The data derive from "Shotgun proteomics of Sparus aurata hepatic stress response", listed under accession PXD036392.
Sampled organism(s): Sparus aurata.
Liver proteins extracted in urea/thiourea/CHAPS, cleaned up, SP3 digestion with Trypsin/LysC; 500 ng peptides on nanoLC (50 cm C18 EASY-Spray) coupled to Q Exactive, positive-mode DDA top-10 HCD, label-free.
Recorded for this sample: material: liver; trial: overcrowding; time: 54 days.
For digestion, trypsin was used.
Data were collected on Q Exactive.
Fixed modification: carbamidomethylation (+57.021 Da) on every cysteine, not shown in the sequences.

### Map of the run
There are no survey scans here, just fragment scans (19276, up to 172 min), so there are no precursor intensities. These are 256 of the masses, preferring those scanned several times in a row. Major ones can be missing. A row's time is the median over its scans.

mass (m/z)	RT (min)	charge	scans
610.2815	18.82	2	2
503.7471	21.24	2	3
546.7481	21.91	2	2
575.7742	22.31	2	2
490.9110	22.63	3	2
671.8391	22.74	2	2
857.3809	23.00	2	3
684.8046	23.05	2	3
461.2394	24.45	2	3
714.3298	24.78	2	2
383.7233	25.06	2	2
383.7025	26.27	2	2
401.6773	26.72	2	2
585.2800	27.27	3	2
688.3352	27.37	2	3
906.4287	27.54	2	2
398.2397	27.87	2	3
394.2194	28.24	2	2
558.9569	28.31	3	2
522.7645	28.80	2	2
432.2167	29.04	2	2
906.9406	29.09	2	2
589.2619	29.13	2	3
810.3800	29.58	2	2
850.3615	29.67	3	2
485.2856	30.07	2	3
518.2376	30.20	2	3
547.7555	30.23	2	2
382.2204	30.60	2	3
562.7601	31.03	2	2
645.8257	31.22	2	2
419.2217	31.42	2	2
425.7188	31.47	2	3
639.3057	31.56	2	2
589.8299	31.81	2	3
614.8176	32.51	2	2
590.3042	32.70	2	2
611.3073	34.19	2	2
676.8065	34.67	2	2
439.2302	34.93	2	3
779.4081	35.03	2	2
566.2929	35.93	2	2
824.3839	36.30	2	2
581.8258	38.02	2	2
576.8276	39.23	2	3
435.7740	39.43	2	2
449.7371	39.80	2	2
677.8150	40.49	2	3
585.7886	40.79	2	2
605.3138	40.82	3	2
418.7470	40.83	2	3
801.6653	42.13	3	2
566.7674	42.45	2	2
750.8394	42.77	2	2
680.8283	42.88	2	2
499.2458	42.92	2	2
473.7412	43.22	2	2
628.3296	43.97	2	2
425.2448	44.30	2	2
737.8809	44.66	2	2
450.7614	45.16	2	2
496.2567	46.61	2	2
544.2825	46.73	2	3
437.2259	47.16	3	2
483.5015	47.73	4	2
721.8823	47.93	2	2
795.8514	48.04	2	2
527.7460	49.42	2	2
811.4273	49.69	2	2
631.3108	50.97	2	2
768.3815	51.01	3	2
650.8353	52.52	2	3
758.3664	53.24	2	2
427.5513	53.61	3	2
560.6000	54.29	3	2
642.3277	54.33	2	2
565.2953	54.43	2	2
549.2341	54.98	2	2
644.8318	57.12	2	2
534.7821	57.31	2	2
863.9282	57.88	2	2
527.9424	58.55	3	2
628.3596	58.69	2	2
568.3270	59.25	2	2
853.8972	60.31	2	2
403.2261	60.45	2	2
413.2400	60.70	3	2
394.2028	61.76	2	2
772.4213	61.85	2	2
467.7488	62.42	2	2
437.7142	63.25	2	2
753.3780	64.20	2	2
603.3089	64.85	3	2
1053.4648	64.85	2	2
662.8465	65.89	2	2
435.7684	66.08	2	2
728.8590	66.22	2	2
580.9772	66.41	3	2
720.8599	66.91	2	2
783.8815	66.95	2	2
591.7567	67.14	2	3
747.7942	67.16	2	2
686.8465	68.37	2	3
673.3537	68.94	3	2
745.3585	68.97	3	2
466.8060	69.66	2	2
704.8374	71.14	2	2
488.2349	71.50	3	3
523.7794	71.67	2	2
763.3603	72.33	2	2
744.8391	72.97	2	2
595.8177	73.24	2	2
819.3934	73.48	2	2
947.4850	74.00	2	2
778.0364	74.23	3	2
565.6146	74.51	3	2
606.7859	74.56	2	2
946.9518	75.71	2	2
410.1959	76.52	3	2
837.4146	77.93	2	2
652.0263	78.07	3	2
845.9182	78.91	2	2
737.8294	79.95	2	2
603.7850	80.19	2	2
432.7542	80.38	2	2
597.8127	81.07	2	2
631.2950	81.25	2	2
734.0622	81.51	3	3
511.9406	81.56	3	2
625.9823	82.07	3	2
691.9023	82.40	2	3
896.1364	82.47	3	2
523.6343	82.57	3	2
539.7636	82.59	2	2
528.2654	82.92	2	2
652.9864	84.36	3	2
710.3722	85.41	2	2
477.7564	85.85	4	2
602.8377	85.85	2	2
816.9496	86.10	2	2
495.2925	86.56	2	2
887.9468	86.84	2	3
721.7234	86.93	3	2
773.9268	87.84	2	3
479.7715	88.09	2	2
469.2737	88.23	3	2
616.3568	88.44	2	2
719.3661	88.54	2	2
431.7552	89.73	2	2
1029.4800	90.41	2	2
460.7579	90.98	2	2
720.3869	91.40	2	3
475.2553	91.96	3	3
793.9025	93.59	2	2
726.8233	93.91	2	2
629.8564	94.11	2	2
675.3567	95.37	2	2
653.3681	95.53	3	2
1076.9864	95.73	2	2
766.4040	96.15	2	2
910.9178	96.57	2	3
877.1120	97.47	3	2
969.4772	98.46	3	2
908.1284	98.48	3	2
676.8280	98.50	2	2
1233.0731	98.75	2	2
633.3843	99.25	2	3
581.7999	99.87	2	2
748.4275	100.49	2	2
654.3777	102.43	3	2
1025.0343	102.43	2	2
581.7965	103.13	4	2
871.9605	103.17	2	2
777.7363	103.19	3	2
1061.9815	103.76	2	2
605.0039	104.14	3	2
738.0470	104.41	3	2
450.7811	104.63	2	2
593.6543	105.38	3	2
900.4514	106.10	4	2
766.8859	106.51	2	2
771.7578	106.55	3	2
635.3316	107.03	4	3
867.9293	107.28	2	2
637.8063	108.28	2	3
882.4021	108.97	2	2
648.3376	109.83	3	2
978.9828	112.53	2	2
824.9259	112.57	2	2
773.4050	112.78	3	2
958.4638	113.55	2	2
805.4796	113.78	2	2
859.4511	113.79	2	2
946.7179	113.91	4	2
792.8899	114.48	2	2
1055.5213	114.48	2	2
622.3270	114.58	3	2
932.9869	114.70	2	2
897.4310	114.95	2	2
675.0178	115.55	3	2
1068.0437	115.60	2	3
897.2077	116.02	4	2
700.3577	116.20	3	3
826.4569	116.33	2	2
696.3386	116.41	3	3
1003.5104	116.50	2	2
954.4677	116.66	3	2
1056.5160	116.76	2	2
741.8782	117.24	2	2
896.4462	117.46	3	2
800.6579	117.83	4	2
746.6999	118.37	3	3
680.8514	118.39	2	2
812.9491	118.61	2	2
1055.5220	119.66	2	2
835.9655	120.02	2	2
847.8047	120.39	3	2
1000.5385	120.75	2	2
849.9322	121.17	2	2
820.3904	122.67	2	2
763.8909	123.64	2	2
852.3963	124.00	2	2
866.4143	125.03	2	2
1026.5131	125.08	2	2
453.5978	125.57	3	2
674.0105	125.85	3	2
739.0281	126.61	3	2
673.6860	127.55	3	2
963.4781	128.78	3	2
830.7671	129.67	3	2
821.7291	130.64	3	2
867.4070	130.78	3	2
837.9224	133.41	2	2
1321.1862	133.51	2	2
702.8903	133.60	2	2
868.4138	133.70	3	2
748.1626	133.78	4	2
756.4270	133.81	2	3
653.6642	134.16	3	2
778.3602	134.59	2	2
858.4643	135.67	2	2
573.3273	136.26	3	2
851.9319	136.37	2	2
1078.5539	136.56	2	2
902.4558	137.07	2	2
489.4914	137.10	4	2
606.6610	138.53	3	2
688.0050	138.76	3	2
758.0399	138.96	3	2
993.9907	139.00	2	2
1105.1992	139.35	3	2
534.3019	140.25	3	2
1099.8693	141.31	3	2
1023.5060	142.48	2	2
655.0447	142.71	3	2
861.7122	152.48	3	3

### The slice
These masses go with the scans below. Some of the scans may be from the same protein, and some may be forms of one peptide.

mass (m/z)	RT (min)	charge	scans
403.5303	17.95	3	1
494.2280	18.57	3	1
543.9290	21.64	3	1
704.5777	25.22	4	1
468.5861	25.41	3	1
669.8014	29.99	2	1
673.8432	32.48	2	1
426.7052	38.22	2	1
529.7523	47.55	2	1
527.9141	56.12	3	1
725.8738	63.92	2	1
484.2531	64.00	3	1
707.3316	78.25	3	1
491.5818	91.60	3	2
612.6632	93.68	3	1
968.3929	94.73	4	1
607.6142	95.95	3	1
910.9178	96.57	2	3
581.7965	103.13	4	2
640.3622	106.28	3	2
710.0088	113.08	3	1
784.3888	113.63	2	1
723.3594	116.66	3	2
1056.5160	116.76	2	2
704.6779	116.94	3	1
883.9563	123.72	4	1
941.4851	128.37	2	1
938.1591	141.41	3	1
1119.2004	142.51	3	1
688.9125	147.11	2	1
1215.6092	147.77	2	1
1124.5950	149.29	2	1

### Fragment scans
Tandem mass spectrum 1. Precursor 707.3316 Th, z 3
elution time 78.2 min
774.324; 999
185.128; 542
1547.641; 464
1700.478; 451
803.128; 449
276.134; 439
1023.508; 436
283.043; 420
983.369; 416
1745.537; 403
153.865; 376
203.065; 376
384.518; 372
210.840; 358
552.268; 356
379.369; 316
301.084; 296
Matches:
1) IAAGFIPDGDDEDRLASDDK, 60%
Protein: Protein YIPF (YIPF1, A0A671YCY4), if the peptide is right
Assignments: 1547.641 is y14 | 774.324 is y14++ | 185.128 is b2 | 276.134 is int(AGF)

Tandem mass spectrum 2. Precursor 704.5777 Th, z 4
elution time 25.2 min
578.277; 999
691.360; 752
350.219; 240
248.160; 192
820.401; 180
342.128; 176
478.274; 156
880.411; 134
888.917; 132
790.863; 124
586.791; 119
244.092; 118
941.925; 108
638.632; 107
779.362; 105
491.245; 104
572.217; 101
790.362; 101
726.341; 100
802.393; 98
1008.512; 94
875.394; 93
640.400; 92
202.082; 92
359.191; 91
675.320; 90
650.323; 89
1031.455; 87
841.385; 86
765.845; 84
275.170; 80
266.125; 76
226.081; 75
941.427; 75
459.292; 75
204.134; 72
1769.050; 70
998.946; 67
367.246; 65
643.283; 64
Matches:
1) VLHQGDETKPEDTETSNNEISNETK, 99%
Protein: MIA SH3 domain ER export factor 2 (mia2, A0A671XAK7)
Assignments: 248.160 is y2 | 491.245 is y4 | 578.277 is y5 | 691.360 is y6 | 820.401 is y7 | 350.219 is b3 | 478.274 is b4 | 650.323 is b6 | 779.362 is b7 | 880.411 is b8 | 1008.512 is b9 | 675.320 is b12++ | 790.362 is b14++ | 941.427 is b17++ | 359.191 is y3-H2O | 802.393 is y7-H2O | 1031.455 is y9-NH3 | 875.394 is b16-H2O++ | 202.082 is int(SN) | 226.081 is int(NE-H2O) | 244.092 is int(NE) | 266.125 is int(HQ) | 342.128 is int(PED) | 572.217 is int(PEDTE) | 790.863 is b14++ isotope | 941.925 is b17++ isotope

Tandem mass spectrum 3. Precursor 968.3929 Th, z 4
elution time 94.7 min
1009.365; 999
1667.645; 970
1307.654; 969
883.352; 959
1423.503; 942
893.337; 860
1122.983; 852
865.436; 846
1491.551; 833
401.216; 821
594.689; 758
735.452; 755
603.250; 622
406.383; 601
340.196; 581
Matches:
1) AAATAAAMVDKWEGEDEDEDVKDNWDDEDEDEEK, 60%
Protein: Eukaryotic translation initiation factor 3 subunit J (EIF3J, A0A671VB97), if the peptide is right
Assignments: 893.337 is y7 | 1423.503 is y11 | 883.352 is y14++ | 1667.645 is b30-NH3++

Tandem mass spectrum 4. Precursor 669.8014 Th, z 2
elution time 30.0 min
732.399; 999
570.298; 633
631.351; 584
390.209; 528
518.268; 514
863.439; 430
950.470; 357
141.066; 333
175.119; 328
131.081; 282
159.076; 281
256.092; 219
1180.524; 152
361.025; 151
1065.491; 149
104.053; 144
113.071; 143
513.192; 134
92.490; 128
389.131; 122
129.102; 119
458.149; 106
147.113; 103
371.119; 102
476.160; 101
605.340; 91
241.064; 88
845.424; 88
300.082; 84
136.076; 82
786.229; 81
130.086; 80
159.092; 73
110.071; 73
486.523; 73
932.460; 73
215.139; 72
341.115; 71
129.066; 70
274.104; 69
Matches:
1) GTDDSMTLQSQR, 99%
Protein: Histone deacetylase complex subunit SAP18 (SAP18, A0A671U8C4)
Assignments: 175.119 is y1 | 390.209 is y3 | 518.268 is y4 | 631.351 is y5 | 732.399 is y6 | 863.439 is y7 | 950.470 is y8 | 1065.491 is y9 | 1180.524 is y10 | 159.076 is b2 | 274.104 is b3 | 389.131 is b4 | 476.160 is b5 | 845.424 is y7-H2O | 932.460 is y8-H2O | 141.066 is b2-H2O | 256.092 is b3-H2O | 371.119 is b4-H2O | 458.149 is b5-H2O | 131.081 is a2 | 215.139 is int(TL) | 104.053 is immonium M

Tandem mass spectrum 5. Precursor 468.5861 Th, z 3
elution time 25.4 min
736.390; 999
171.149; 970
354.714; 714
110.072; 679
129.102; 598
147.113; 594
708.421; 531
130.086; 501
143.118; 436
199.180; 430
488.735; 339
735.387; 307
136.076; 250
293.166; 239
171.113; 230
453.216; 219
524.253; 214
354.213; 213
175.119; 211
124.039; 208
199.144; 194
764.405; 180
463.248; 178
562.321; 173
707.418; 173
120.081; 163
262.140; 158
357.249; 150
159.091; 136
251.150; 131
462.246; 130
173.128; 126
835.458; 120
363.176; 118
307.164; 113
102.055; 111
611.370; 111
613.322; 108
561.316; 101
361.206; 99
Matches:
1) HLQPHYEAAPLK, 99%
Protein: E3 ubiquitin/ISG15 ligase TRIM25-like (A0A671WPJ5)
Assignments: 147.113 is y1 | 357.249 is y3 | 251.150 is b2 | 613.322 is b5 | 307.164 is b5++ | 453.216 is b7++ | 488.735 is b8++ | 524.253 is b9++ | 129.102 is y1-H2O | 130.086 is y1-NH3 | 363.176 is int(QPH) | 102.055 is immonium E | 110.072 is immonium H | 136.076 is immonium Y

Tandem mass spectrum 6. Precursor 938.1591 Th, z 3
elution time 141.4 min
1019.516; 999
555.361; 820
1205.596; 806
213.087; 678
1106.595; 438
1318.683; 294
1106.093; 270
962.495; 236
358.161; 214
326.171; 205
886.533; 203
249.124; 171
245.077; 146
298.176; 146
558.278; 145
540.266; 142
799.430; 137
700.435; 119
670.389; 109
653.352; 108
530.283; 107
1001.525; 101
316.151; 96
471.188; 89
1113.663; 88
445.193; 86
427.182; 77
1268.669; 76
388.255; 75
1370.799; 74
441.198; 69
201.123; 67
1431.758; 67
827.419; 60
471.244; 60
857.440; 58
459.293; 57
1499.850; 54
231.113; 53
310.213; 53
Matches:
1) EFPDIPIGYSGHESGINISVAAVALGAK, 90%
Protein: N-acetylneuraminate-9-phosphate synthase (NANS, A0A671UX62)
Assignments: 388.255 is y4 | 459.293 is y5 | 700.435 is y8 | 886.533 is y10 | 1113.663 is y12 | 1370.799 is y15 | 1499.850 is y16 | 1106.093 is y23++ | 1268.669 is y26++ | 201.123 is y2-NH3 | 471.188 is b4-H2O | 249.124 is a2 | 1106.595 is y23++ isotope

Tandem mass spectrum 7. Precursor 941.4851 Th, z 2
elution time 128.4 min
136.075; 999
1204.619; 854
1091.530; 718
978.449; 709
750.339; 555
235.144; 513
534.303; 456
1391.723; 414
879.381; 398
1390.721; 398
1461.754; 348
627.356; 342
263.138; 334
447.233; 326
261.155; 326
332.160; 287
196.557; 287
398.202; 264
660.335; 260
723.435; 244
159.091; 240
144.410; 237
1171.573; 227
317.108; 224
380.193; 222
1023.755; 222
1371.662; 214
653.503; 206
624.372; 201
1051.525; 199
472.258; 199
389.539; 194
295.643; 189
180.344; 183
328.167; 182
Matches:
1) VYSAASVLLVESSEWNK, 99%
Protein: Ig-like domain-containing protein (A0A671USN8)
Assignments: 261.155 is y2 | 447.233 is y3 | 750.339 is y6 | 879.381 is y7 | 978.449 is y8 | 1091.530 is y9 | 1204.619 is y10 | 1390.721 is y12 | 1461.754 is y13 | 263.138 is b2 | 332.160 is b3-H2O | 660.335 is b7-H2O | 235.144 is a2 | 136.075 is immonium Y | 159.091 is immonium W | 1391.723 is y12 isotope

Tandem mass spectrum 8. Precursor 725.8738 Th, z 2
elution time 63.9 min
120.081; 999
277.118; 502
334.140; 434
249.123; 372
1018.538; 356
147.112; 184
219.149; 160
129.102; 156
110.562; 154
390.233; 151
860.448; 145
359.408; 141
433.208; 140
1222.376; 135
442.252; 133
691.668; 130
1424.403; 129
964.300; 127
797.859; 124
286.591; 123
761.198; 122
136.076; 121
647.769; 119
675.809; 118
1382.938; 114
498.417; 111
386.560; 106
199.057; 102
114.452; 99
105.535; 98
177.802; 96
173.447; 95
Matches:
1) ADFVLEDGTLDKK, 90%
Protein: Protein disulfide-isomerase (LOC115582785, A0A671XF93)
Assignments: 147.112 is y1 | 390.233 is y3 | 1018.538 is y9 | 334.140 is b3 | 433.208 is b4 | 129.102 is y1-H2O | 120.081 is immonium F

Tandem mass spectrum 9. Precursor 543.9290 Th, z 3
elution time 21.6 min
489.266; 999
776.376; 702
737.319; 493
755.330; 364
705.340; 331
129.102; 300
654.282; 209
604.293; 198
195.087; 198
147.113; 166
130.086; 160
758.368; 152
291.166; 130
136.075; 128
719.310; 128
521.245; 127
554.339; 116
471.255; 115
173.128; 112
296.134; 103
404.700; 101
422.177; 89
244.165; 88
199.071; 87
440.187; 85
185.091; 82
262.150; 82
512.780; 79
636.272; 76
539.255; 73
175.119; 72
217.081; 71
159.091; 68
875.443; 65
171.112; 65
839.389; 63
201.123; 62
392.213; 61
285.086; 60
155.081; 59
Matches:
1) GHTGSVDTVATDPTGSK, 99%
Protein: Ribosome biogenesis protein WDR12 (WDR12, A0A671Z2I9)
Assignments: 147.113 is y1 | 291.166 is y3 | 392.213 is y4 | 489.266 is y5 | 604.293 is y6 | 705.340 is y7 | 776.376 is y8 | 875.443 is y9 | 195.087 is b2 | 296.134 is b3 | 440.187 is b5 | 539.255 is b6 | 654.282 is b7 | 755.330 is b8 | 129.102 is y1-H2O | 130.086 is y1-NH3 | 471.255 is y5-H2O | 758.368 is y8-H2O | 422.177 is b5-H2O | 521.245 is b6-H2O | 636.272 is b7-H2O | 737.319 is b8-H2O | 171.112 is int(VA) | 173.128 is int(TV-CO) | 199.071 is int(DT-H2O) | 201.123 is int(TV) | 217.081 is int(DT)

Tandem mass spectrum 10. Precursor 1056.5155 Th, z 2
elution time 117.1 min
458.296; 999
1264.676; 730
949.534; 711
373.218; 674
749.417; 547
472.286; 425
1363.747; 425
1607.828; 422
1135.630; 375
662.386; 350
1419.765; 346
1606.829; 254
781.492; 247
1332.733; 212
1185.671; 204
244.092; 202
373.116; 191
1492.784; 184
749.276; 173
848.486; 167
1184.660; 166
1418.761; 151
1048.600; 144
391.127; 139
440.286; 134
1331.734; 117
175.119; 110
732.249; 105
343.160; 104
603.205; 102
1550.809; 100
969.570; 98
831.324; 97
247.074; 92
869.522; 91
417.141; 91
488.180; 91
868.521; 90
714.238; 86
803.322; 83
Matches:
1) MDSTANEVESVTVSGFPTLK, 99%
Protein: Protein disulfide-isomerase (LOC115582785, A0A671XF93)
Assignments: 458.296 is y4 | 662.386 is y6 | 749.417 is y7 | 848.486 is y8 | 949.534 is y9 | 1048.600 is y10 | 1135.630 is y11 | 1264.676 is y12 | 1363.747 is y13 | 1492.784 is y14 | 1606.829 is y15 | 247.074 is b2 | 749.276 is b7 | 440.286 is y4-H2O | 417.141 is b4-H2O | 488.180 is b5-H2O | 603.205 is b6-NH3 | 732.249 is b7-NH3 | 831.324 is b8-NH3 | 244.092 is int(NE) | 343.160 is int(NEV) | 1607.828 is y15 isotope

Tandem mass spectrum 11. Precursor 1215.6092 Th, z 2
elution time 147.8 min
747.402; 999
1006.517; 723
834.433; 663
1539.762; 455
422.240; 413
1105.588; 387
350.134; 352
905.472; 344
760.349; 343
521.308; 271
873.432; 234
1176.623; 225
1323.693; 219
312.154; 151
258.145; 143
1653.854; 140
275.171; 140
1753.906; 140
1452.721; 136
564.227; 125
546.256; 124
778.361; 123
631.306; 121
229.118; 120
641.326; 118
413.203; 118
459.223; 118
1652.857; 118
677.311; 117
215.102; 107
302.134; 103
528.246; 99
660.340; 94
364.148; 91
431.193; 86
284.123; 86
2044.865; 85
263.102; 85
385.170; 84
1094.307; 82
Matches:
1) DVSFDLTISEFAVTASPEVFQK, 99%
Protein: Protein disulfide-isomerase (LOC115582785, A0A671XF93)
Assignments: 275.171 is y2 | 422.240 is y3 | 521.308 is y4 | 747.402 is y6 | 834.433 is y7 | 905.472 is y8 | 1006.517 is y9 | 1105.588 is y10 | 1176.623 is y11 | 1323.693 is y12 | 1539.762 is y14 | 1652.857 is y15 | 1753.906 is y16 | 215.102 is b2 | 302.134 is b3 | 564.227 is b5 | 677.311 is b6 | 778.361 is b7 | 258.145 is y2-NH3 | 284.123 is b3-H2O | 431.193 is b4-H2O | 760.349 is b7-H2O | 873.432 is b8-H2O | 229.118 is int(DL) | 263.102 is int(FD) | 350.134 is int(SFD) | 364.148 is int(SEF) | 385.170 is int(ASPE) | 413.203 is int(SPEV) | 1653.854 is y15 isotope

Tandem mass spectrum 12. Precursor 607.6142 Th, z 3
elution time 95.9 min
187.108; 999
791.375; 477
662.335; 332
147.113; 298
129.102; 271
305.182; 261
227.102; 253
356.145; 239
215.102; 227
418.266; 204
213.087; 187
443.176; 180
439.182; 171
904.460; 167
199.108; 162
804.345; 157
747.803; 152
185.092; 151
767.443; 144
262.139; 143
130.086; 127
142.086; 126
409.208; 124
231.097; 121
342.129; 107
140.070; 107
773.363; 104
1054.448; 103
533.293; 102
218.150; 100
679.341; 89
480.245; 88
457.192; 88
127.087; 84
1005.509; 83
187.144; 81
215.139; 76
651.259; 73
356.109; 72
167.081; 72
Matches:
1) ETETPEETLEEDISAK, 99%
Protein: Protein disulfide-isomerase (LOC115582785, A0A671XF93)
Assignments: 147.113 is y1 | 218.150 is y2 | 305.182 is y3 | 418.266 is y4 | 533.293 is y5 | 662.335 is y6 | 791.375 is y7 | 904.460 is y8 | 1005.509 is y9 | 231.097 is b2 | 129.102 is y1-H2O | 130.086 is y1-NH3 | 773.363 is y7-H2O | 213.087 is b2-H2O | 342.129 is b3-H2O | 443.176 is b4-H2O | 187.144 is int(TL-CO) | 199.108 is int(TP) | 215.139 is int(TL) | 227.102 is int(PE) | 356.145 is int(PEE) | 457.192 is int(ETPE)

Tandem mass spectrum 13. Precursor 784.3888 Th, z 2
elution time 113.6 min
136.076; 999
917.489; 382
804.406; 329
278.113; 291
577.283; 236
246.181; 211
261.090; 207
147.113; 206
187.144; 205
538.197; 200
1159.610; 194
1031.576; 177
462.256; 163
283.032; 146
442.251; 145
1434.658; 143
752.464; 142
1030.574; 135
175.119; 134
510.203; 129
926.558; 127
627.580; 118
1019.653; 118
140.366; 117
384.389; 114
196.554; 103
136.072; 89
Matches:
1) GGYMEIINLDSEVK, 99%
Protein: alanine transaminase (Q6K0C2)
Assignments: 147.113 is y1 | 246.181 is y2 | 462.256 is y4 | 577.283 is y5 | 804.406 is y7 | 917.489 is y8 | 1030.574 is y9 | 1159.610 is y10 | 278.113 is b3 | 538.197 is b5 | 510.203 is a5 | 261.090 is int(ME) | 136.076 is immonium Y

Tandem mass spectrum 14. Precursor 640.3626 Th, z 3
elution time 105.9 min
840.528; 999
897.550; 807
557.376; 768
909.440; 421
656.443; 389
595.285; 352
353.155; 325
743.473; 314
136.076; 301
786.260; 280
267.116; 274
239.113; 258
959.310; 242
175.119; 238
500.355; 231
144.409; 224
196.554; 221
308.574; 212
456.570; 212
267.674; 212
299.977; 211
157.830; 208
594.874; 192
Matches:
1) THNLEISGGLGPSVGLVLR, 99%
Protein: Alanine--glyoxylate aminotransferase (AGXT, A0A671VS72)
Assignments: 175.119 is y1 | 500.355 is y4 | 557.376 is y5 | 656.443 is y6 | 743.473 is y7 | 840.528 is y8 | 897.550 is y9 | 239.113 is b2 | 353.155 is b3 | 595.285 is b5 | 909.440 is b9

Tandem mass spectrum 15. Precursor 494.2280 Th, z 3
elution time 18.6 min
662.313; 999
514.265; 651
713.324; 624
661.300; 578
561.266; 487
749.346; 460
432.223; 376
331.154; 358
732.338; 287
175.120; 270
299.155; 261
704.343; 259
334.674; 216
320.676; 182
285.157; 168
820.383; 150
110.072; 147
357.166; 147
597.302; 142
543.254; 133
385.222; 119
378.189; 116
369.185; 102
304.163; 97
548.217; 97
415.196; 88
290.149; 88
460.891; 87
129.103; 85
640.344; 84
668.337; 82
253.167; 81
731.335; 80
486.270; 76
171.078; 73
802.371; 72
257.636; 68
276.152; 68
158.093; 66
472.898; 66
Matches:
1) IRDEM[+15.9949]ASTEQER, 99%
Protein: Calcium-transporting ATPase (ATP2A2, A0A671UQP5)
Assignments: 175.120 is y1 | 304.163 is y2 | 432.223 is y3 | 561.266 is y4 | 662.313 is y5 | 749.346 is y6 | 820.383 is y7 | 385.222 is b3 | 514.265 is b4 | 257.636 is b4++ | 661.300 is b5 | 331.154 is b5++ | 732.338 is b6 | 158.093 is y1-NH3 | 415.196 is y3-NH3 | 543.254 is y4-H2O | 731.335 is y6-H2O | 802.371 is y7-H2O | 253.167 is b2-NH3 | 597.302 is b5-CH4SO | 668.337 is b6-CH4SO | 486.270 is a4 | 704.343 is a6 | 472.898 is p-CH4SO+++ | 548.217 is int(RDEM[+15.9949])

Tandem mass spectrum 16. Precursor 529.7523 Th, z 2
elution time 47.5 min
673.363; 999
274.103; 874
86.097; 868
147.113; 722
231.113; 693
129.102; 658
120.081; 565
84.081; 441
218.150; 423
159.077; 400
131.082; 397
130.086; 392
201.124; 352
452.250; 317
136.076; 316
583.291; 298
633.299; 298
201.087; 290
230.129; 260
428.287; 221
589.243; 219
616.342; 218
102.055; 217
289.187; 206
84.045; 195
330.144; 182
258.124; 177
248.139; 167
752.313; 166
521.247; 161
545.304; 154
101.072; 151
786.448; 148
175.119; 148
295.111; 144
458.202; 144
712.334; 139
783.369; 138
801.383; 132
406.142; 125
Matches:
1) QFAEMYAAK, 99%
Protein: Elongation factor 2 (EEF2, A0A671UK57)
Assignments: 147.113 is y1 | 218.150 is y2 | 289.187 is y3 | 452.250 is y4 | 583.291 is y5 | 712.334 is y6 | 783.369 is y7 | 129.102 is y1-H2O | 130.086 is y1-NH3 | 201.124 is y2-NH3 | 258.124 is b2-H2O | 330.144 is b3-NH3 | 458.202 is b4-H2O | 589.243 is b5-H2O | 752.313 is b6-H2O | 101.072 is a1 | 248.139 is a2 | 84.045 is immonium E-H2O | 84.081 is immonium K-NH3 | 102.055 is immonium E | 120.081 is immonium F | 136.076 is immonium Y

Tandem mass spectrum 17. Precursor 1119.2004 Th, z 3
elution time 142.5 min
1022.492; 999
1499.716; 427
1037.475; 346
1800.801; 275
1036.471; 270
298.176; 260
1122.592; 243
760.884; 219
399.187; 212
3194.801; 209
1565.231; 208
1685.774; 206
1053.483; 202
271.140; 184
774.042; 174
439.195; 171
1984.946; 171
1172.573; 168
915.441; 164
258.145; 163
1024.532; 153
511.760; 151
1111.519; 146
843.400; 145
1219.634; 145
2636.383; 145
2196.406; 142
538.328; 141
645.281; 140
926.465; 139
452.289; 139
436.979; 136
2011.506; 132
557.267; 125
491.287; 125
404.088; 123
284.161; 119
Matches:
1) AAQANLCIGDMILAIDGEPTETMTHLEAQNK, 60%
Protein: PDZ and LIM domain 1 (elfin) (PDLIM1, A0A671XU00), if the peptide is right
Assignments: 1172.573 is y10 | 1499.716 is y13 | 1685.774 is y15 | 843.400 is y15++ | 1800.801 is y16 | 1984.946 is y18 | 271.140 is b3 | 439.195 is b5-NH3

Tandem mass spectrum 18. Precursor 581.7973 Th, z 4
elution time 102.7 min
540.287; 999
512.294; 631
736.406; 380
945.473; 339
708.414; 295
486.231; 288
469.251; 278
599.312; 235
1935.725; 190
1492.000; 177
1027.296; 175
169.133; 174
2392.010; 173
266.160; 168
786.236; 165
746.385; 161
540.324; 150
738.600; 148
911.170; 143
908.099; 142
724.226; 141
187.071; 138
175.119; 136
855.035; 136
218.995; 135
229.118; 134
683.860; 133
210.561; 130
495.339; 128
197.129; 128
Matches:
1) RTGPGAPVLDSADAAAQFIDSHK, 90%
Protein: Protein disulfide-isomerase (LOC115582785, A0A671XF93)
Assignments: 486.231 is y4 | 599.312 is y5 | 746.385 is y6 | 945.473 is y8 | 469.251 is b5 | 540.287 is b6 | 736.406 is b8 | 266.160 is y2-H2O | 512.294 is a6 | 708.414 is a8

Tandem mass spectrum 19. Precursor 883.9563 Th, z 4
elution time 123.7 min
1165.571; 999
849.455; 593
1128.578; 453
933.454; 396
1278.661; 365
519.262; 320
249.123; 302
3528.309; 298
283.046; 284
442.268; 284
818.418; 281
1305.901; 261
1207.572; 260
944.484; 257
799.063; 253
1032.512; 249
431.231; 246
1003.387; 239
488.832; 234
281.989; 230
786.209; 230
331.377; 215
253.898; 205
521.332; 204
Matches:
1) HVTVIGGGQMGAGIAQVAASTGHSVTLVDTNDDILK, 60%
Protein: 3-hydroxyacyl-CoA dehydrogenase (HADH, A0A671WSK9), if the peptide is right
Assignments: 818.418 is y7 | 933.454 is y8 | 1032.512 is y9 | 849.455 is b9 | 519.262 is b11++ | 1165.571 is b13 | 1278.661 is b14 | 1128.578 is y10-NH3

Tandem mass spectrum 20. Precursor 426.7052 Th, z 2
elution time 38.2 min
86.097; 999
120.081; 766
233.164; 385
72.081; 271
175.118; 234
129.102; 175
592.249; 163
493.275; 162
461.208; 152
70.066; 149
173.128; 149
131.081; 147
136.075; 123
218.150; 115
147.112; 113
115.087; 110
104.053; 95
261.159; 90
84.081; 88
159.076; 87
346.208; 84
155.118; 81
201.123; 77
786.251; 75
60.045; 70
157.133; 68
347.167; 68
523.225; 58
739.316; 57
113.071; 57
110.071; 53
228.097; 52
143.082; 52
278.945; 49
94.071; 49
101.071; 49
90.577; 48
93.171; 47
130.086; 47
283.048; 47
Matches:
1) LFMNGDR, 98%
Protein: Protein disulfide-isomerase (LOC115582785, A0A671XF93)
Assignments: 175.118 is y1 | 347.167 is y3 | 461.208 is y4 | 592.249 is y5 | 739.316 is y6 | 261.159 is b2 | 233.164 is a2 | 86.097 is immonium L/I | 104.053 is immonium M | 120.081 is immonium F

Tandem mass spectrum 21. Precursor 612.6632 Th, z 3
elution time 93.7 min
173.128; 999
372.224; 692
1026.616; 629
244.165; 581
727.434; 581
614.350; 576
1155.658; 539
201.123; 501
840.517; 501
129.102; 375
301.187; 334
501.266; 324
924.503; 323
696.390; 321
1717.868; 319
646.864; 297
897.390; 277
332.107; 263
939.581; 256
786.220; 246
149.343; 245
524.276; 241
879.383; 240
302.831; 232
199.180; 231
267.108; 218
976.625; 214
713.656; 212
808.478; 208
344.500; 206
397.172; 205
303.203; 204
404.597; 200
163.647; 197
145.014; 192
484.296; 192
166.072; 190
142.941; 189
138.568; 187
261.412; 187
Matches:
1) LSEDVHESVLLLEAGPK, 99%
Protein: Choline dehydrogenase (CHDH, A0A671YNX8)
Assignments: 244.165 is y2 | 301.187 is y3 | 372.224 is y4 | 501.266 is y5 | 614.350 is y6 | 727.434 is y7 | 840.517 is y8 | 939.581 is y9 | 1026.616 is y10 | 1155.658 is y11 | 646.864 is y12++ | 696.390 is y13++ | 201.123 is b2 | 897.390 is b8 | 129.102 is y1-H2O | 879.383 is b8-H2O | 173.128 is a2 | 267.108 is int(HE) | 332.107 is int(SED)

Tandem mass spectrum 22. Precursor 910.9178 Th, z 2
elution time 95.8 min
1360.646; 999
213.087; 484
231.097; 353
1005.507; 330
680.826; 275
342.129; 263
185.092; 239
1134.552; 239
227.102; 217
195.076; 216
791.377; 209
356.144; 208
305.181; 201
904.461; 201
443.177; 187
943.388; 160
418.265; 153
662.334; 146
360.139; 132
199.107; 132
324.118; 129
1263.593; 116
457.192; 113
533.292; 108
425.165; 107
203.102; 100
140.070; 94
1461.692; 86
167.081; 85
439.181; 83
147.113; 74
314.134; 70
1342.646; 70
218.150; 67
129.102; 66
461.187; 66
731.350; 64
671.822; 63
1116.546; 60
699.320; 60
Same neutral mass as scan 12, at another charge and at about the same time. Recurring here: that scan's y2, y3, y4, y5, y6, y7, y8 and y9.
Matches:
1) ETETPEETLEEDISAK, 99%
Protein: Protein disulfide-isomerase (LOC115582785, A0A671XF93)
Assignments: 147.113 is y1 | 218.150 is y2 | 305.181 is y3 | 418.265 is y4 | 533.292 is y5 | 662.334 is y6 | 791.377 is y7 | 904.461 is y8 | 1005.507 is y9 | 1134.552 is y10 | 1263.593 is y11 | 1360.646 is y12 | 680.826 is y12++ | 1461.692 is y13 | 731.350 is y13++ | 231.097 is b2 | 360.139 is b3 | 461.187 is b4 | 129.102 is y1-H2O | 1116.546 is y10-H2O | 1342.646 is y12-H2O | 671.822 is y12-H2O++ | 213.087 is b2-H2O | 342.129 is b3-H2O | 443.177 is b4-H2O | 203.102 is a2 | 199.107 is int(TP) | 227.102 is int(PE) | 356.144 is int(PEE) | 457.192 is int(ETPE) | 699.320 is int(PEETLE)

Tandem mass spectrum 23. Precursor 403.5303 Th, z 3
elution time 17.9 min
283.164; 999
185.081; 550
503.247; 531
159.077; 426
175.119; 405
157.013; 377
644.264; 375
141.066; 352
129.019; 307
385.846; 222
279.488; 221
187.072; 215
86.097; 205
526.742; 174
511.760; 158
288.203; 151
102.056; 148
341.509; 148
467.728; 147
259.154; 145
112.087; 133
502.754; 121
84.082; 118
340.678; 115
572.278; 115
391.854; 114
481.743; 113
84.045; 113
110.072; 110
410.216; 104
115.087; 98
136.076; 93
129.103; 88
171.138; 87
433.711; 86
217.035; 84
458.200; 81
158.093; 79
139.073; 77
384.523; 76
Matches:
1) GEADRDAYRR, 90%
Protein: Ribosomal protein S10 (RPS10, A0A671YT25)
Assignments: 175.119 is y1 | 283.164 is y4++ | 340.678 is y5++ | 511.760 is y8++ | 341.509 is y8+++ | 384.523 is y9+++ | 187.072 is b2 | 644.264 is b6 | 158.093 is y1-NH3 | 410.216 is y6-NH3++ | 467.728 is y7-NH3++ | 502.754 is y8-H2O++ | 503.247 is y8-NH3++ | 159.077 is a2 | 458.200 is int(ADRD) | 84.045 is immonium E-H2O | 102.056 is immonium E | 112.087 is immonium R-NH3 | 136.076 is immonium Y

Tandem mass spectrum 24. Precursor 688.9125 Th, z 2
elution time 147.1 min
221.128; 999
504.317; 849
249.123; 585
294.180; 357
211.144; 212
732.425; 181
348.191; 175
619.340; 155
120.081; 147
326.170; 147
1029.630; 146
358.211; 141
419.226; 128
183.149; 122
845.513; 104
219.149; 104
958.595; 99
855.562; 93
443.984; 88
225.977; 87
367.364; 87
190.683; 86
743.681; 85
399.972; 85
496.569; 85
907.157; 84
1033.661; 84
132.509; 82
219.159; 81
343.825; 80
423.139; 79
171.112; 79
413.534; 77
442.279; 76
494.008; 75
Matches:
1) TFVALILDPIFK, 99%
Protein: Elongation factor 2 (EEF2, A0A671UK57)
Assignments: 294.180 is y2 | 504.317 is y4 | 619.340 is y5 | 732.425 is y6 | 845.513 is y7 | 958.595 is y8 | 1029.630 is y9 | 249.123 is b2 | 348.191 is b3 | 419.226 is b4 | 221.128 is a2 | 171.112 is int(VA) | 183.149 is int(PI-CO) | 211.144 is int(PI) | 326.170 is int(LDP) | 358.211 is int(PIF) | 120.081 is immonium F

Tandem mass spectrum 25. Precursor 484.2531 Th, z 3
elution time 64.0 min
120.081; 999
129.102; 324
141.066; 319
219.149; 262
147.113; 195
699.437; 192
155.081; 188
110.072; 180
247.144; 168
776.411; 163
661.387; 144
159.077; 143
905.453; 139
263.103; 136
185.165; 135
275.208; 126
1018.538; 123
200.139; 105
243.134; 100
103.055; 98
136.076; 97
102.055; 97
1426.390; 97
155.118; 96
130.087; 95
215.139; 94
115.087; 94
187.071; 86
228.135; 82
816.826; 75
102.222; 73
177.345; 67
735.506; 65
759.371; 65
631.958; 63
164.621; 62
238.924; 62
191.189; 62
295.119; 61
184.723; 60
Matches:
1) ADFVLEDGTLDKK, 99%
Protein: Protein disulfide-isomerase (LOC115582785, A0A671XF93)
Assignments: 147.113 is y1 | 275.208 is y2 | 661.387 is y6 | 776.411 is y7 | 905.453 is y8 | 1018.538 is y9 | 187.071 is b2 | 129.102 is y1-H2O | 130.087 is y1-NH3 | 159.077 is a2 | 102.055 is immonium E | 120.081 is immonium F

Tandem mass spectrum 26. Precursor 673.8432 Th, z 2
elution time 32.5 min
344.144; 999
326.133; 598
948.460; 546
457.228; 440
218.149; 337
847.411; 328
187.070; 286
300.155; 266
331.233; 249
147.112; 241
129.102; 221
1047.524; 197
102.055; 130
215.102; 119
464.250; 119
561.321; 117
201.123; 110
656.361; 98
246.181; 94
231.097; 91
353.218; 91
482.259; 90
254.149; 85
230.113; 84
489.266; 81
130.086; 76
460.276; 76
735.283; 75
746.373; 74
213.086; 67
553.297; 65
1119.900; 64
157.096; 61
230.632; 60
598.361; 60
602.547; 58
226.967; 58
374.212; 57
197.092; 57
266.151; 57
Matches:
1) EGIVTTQEQDVK, 99%
Protein: Heat shock protein 75 kDa, mitochondrial (TRAP1, A0A671Y389)
Assignments: 147.112 is y1 | 246.181 is y2 | 489.266 is y4 | 746.373 is y6 | 847.411 is y7 | 948.460 is y8 | 1047.524 is y9 | 187.070 is b2 | 300.155 is b3 | 129.102 is y1-H2O | 130.086 is y1-NH3 | 482.259 is b5-H2O | 102.055 is a1

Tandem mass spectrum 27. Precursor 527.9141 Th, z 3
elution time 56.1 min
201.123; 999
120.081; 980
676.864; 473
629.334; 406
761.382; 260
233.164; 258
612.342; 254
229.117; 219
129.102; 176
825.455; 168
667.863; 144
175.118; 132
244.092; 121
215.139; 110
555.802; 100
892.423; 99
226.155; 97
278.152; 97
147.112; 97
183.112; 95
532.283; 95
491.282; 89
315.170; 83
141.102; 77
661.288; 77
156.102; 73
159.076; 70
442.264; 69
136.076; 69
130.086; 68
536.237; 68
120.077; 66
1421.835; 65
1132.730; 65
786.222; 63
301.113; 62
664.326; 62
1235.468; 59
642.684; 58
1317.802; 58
Matches:
1) FLDAGGEMPKEEMK, 99%
Protein: Protein disulfide-isomerase (LOC115582785, A0A671XF93)
Assignments: 147.112 is y1 | 278.152 is y2 | 536.237 is y4 | 664.326 is y5 | 761.382 is y6 | 892.423 is y7 | 661.288 is y12++ | 129.102 is y1-H2O | 130.086 is y1-NH3 | 233.164 is a2 | 244.092 is int(DAG) | 301.113 is int(DAGG) | 120.081 is immonium F

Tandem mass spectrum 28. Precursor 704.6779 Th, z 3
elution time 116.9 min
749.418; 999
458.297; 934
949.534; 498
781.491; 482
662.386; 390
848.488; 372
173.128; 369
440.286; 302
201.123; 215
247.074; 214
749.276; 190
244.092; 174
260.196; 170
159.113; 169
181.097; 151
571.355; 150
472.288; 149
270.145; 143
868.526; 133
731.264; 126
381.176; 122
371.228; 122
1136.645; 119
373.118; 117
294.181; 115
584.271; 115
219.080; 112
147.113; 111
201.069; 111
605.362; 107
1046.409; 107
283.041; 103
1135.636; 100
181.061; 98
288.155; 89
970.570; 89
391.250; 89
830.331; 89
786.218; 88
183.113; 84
The same neutral mass as scan 10, in a different charge state and at about the same time. Recurring here: that scan's b2, b7, y4, y6, y7, y8, y9 and y11.
Matches:
1) MDSTANEVESVTVSGFPTLK, 99%
Protein: Protein disulfide-isomerase (LOC115582785, A0A671XF93)
Assignments: 147.113 is y1 | 260.196 is y2 | 458.297 is y4 | 605.362 is y5 | 662.386 is y6 | 749.418 is y7 | 848.488 is y8 | 949.534 is y9 | 1135.636 is y11 | 247.074 is b2 | 749.276 is b7 | 440.286 is y4-H2O | 294.181 is y5-H2O++ | 731.264 is b7-H2O | 830.331 is b8-H2O | 1046.409 is b10-H2O | 219.080 is a2 | 173.128 is int(VT-CO) | 183.113 is int(VT-H2O) | 201.123 is int(VT) | 244.092 is int(NE) | 270.145 is int(SVT-H2O) | 288.155 is int(SVT) | 1136.645 is y11 isotope

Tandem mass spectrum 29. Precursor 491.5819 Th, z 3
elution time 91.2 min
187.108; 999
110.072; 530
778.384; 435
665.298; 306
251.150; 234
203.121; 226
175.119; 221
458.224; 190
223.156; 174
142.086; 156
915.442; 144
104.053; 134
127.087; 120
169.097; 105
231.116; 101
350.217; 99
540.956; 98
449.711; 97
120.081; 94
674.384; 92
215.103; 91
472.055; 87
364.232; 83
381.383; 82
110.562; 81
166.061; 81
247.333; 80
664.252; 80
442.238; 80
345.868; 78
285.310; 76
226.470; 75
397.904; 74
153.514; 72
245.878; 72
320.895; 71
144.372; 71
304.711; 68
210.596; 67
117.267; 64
Matches:
1) DVMVLHINNFDR, 90%
Protein: Protein disulfide-isomerase (LOC115582785, A0A671XF93)
Assignments: 175.119 is y1 | 665.298 is y5 | 778.384 is y6 | 915.442 is y7 | 458.224 is y7++ | 215.103 is b2 | 210.596 is y3-NH3++ | 449.711 is y7-NH3++ | 187.108 is a2 | 203.121 is int(VM-CO) | 223.156 is int(LH-CO) | 231.116 is int(VM) | 251.150 is int(LH) | 350.217 is int(VLH) | 364.232 is int(LHI) | 104.053 is immonium M | 110.072 is immonium H | 120.081 is immonium F

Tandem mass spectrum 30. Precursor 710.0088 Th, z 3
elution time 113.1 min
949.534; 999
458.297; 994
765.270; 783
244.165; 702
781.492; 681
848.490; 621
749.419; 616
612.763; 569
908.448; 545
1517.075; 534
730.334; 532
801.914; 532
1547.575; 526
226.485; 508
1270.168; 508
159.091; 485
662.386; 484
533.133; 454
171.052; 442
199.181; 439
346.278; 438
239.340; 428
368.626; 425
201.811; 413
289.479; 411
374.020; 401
Relative to scan 10, this peptide measures about 15.99 Da heavier. The peaks in common include that scan's y4, y6, y7, y8 and y9. Shifted by that mass: scan 10's b7 to 765.270.
Matches:
1) M[+15.9949]DSTANEVESVTVSGFPTLK, 90%
Protein: Protein disulfide-isomerase (LOC115582785, A0A671XF93)
Assignments: 458.297 is y4 | 662.386 is y6 | 749.419 is y7 | 848.490 is y8 | 949.534 is y9 | 765.270 is b7

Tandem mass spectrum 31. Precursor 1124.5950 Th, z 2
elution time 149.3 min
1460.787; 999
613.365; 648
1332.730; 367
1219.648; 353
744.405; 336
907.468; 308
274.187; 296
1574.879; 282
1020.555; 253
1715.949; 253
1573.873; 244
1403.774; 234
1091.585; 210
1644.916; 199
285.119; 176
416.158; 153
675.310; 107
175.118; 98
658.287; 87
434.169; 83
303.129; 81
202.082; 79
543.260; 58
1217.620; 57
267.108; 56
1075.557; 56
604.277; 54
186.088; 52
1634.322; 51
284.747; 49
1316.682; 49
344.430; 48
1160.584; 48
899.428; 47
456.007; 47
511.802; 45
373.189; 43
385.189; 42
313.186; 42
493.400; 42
Matches:
1) NSTMVAALGALQALYMPLEVR, 99%
Protein: Zgc:152830 (zgc:152830, A0A671U9K6)
Assignments: 175.118 is y1 | 274.187 is y2 | 613.365 is y5 | 744.405 is y6 | 907.468 is y7 | 1020.555 is y8 | 1091.585 is y9 | 1219.648 is y10 | 1332.730 is y11 | 1403.774 is y12 | 1460.787 is y13 | 1573.873 is y14 | 1644.916 is y15 | 1715.949 is y16 | 202.082 is b2 | 303.129 is b3 | 434.169 is b4 | 604.277 is b6 | 675.310 is b7 | 285.119 is b3-H2O | 416.158 is b4-H2O | 658.287 is b7-NH3 | 899.428 is b10-NH3 | 313.186 is int(ALQ) | 373.189 is int(MVAA) | 1574.879 is y14 isotope

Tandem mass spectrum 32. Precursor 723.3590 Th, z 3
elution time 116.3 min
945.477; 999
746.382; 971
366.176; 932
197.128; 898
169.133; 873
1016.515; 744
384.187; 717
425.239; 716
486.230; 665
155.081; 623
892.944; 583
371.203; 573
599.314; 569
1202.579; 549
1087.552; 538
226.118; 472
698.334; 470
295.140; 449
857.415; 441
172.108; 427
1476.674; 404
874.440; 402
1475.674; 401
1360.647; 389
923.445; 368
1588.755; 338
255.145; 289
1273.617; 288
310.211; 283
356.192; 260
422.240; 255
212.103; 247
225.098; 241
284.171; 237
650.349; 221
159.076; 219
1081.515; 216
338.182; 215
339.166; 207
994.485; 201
Compared with scan 18, this peptide measures about 156.10 Da lighter. Shared peaks include that scan's y4, y5, y6 and y8. Moved by the same mass: that scan's b6 to 384.187 (b5 here).
Matches:
1) TGPGAPVLDSADAAAQFIDSHK, 99%
Protein: Protein disulfide-isomerase (LOC115582785, A0A671XF93)
Assignments: 284.171 is y2 | 371.203 is y3 | 486.230 is y4 | 599.314 is y5 | 746.382 is y6 | 874.440 is y7 | 945.477 is y8 | 1016.515 is y9 | 1087.552 is y10 | 1202.579 is y11 | 1273.617 is y12 | 1360.647 is y13 | 1475.674 is y14 | 1588.755 is y15 | 892.944 is y17++ | 159.076 is b2 | 384.187 is b5 | 1081.515 is b12 | 857.415 is y7-NH3 | 295.140 is b4-H2O | 366.176 is b5-H2O | 356.192 is a5 | 155.081 is int(GP) | 169.133 is int(PV-CO) | 197.128 is int(PV) | 212.103 is int(GPG) | 225.098 is int(SH) | 226.118 is int(PGA) | 310.211 is int(PVL) | 422.240 is int(PGAPV) | 425.239 is int(PVLD) | 1476.674 is y14 isotope

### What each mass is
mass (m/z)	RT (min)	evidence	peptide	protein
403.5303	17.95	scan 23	GEADRDAYRR	RPS10
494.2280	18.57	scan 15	IRDEM[+15.9949]ASTEQER	ATP2A2
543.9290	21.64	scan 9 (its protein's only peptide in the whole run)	GHTGSVDTVATDPTGSK	WDR12 (rests on one peptide)
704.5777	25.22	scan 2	VLHQGDETKPEDTETSNNEISNETK	mia2
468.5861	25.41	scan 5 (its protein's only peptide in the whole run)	HLQPHYEAAPLK	E3 ubiquitin/ISG15 ligase TRIM25-like (A0A671WPJ5) (rests on one peptide)
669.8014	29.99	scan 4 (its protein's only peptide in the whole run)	GTDDSMTLQSQR	SAP18 (rests on one peptide)
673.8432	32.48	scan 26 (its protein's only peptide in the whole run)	EGIVTTQEQDVK	TRAP1 (rests on one peptide)
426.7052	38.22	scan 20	LFMNGDR	Protein disulfide-isomerase (A0A671XF93)
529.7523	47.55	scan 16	QFAEMYAAK	EEF2
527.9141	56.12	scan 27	FLDAGGEMPKEEMK	Protein disulfide-isomerase (A0A671XF93)
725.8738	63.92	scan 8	ADFVLEDGTLDKK	Protein disulfide-isomerase (A0A671XF93)
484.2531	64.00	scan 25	ADFVLEDGTLDKK	Protein disulfide-isomerase (A0A671XF93)
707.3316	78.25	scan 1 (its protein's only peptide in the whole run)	IAAGFIPDGDDEDRLASDDK (uncertain)	YIPF1, if the peptide is right (rests on one peptide)
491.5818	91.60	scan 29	DVMVLHINNFDR	Protein disulfide-isomerase (A0A671XF93)
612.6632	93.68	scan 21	LSEDVHESVLLLEAGPK	CHDH
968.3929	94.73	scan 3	AAATAAAMVDKWEGEDEDEDVKDNWDDEDEDEEK (uncertain)	EIF3J, if the peptide is right
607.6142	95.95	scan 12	ETETPEETLEEDISAK	Protein disulfide-isomerase (A0A671XF93)
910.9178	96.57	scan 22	ETETPEETLEEDISAK	Protein disulfide-isomerase (A0A671XF93)
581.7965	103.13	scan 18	RTGPGAPVLDSADAAAQFIDSHK	Protein disulfide-isomerase (A0A671XF93)
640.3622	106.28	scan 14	THNLEISGGLGPSVGLVLR	AGXT
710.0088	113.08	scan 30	M[+15.9949]DSTANEVESVTVSGFPTLK	Protein disulfide-isomerase (A0A671XF93)
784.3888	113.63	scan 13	GGYMEIINLDSEVK	alanine transaminase (Q6K0C2)
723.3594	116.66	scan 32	TGPGAPVLDSADAAAQFIDSHK	Protein disulfide-isomerase (A0A671XF93)
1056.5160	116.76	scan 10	MDSTANEVESVTVSGFPTLK	Protein disulfide-isomerase (A0A671XF93)
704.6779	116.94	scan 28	MDSTANEVESVTVSGFPTLK	Protein disulfide-isomerase (A0A671XF93)
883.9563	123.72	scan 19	HVTVIGGGQMGAGIAQVAASTGHSVTLVDTNDDILK (uncertain)	HADH, if the peptide is right
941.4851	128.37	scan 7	VYSAASVLLVESSEWNK	Ig-like domain-containing protein (A0A671USN8)
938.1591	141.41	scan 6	EFPDIPIGYSGHESGINISVAAVALGAK	NANS
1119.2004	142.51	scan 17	AAQANLCIGDMILAIDGEPTETMTHLEAQNK (uncertain)	PDLIM1, if the peptide is right
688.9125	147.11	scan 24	TFVALILDPIFK	EEF2
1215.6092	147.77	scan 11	DVSFDLTISEFAVTASPEVFQK	Protein disulfide-isomerase (A0A671XF93)
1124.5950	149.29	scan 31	NSTMVAALGALQALYMPLEVR	Zgc:152830 (A0A671U9K6)

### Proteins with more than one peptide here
- Scans 8, 10, 11, 12, 18, 20, 22, 25, 27, 28, 29, 30 and 32: 9 peptides of Protein disulfide-isomerase (LOC115582785, A0A671XF93). These scans cover residues 33-48, 72-83, 151-157, 179-201, 221-242, 261-273, 473-492 and 516-529 of its 604 residues.
- Scans 16 and 24: 2 peptides of Elongation factor 2 (EEF2, A0A671UK57). These scans cover residues 229-237 and 290-301 of its 860 residues.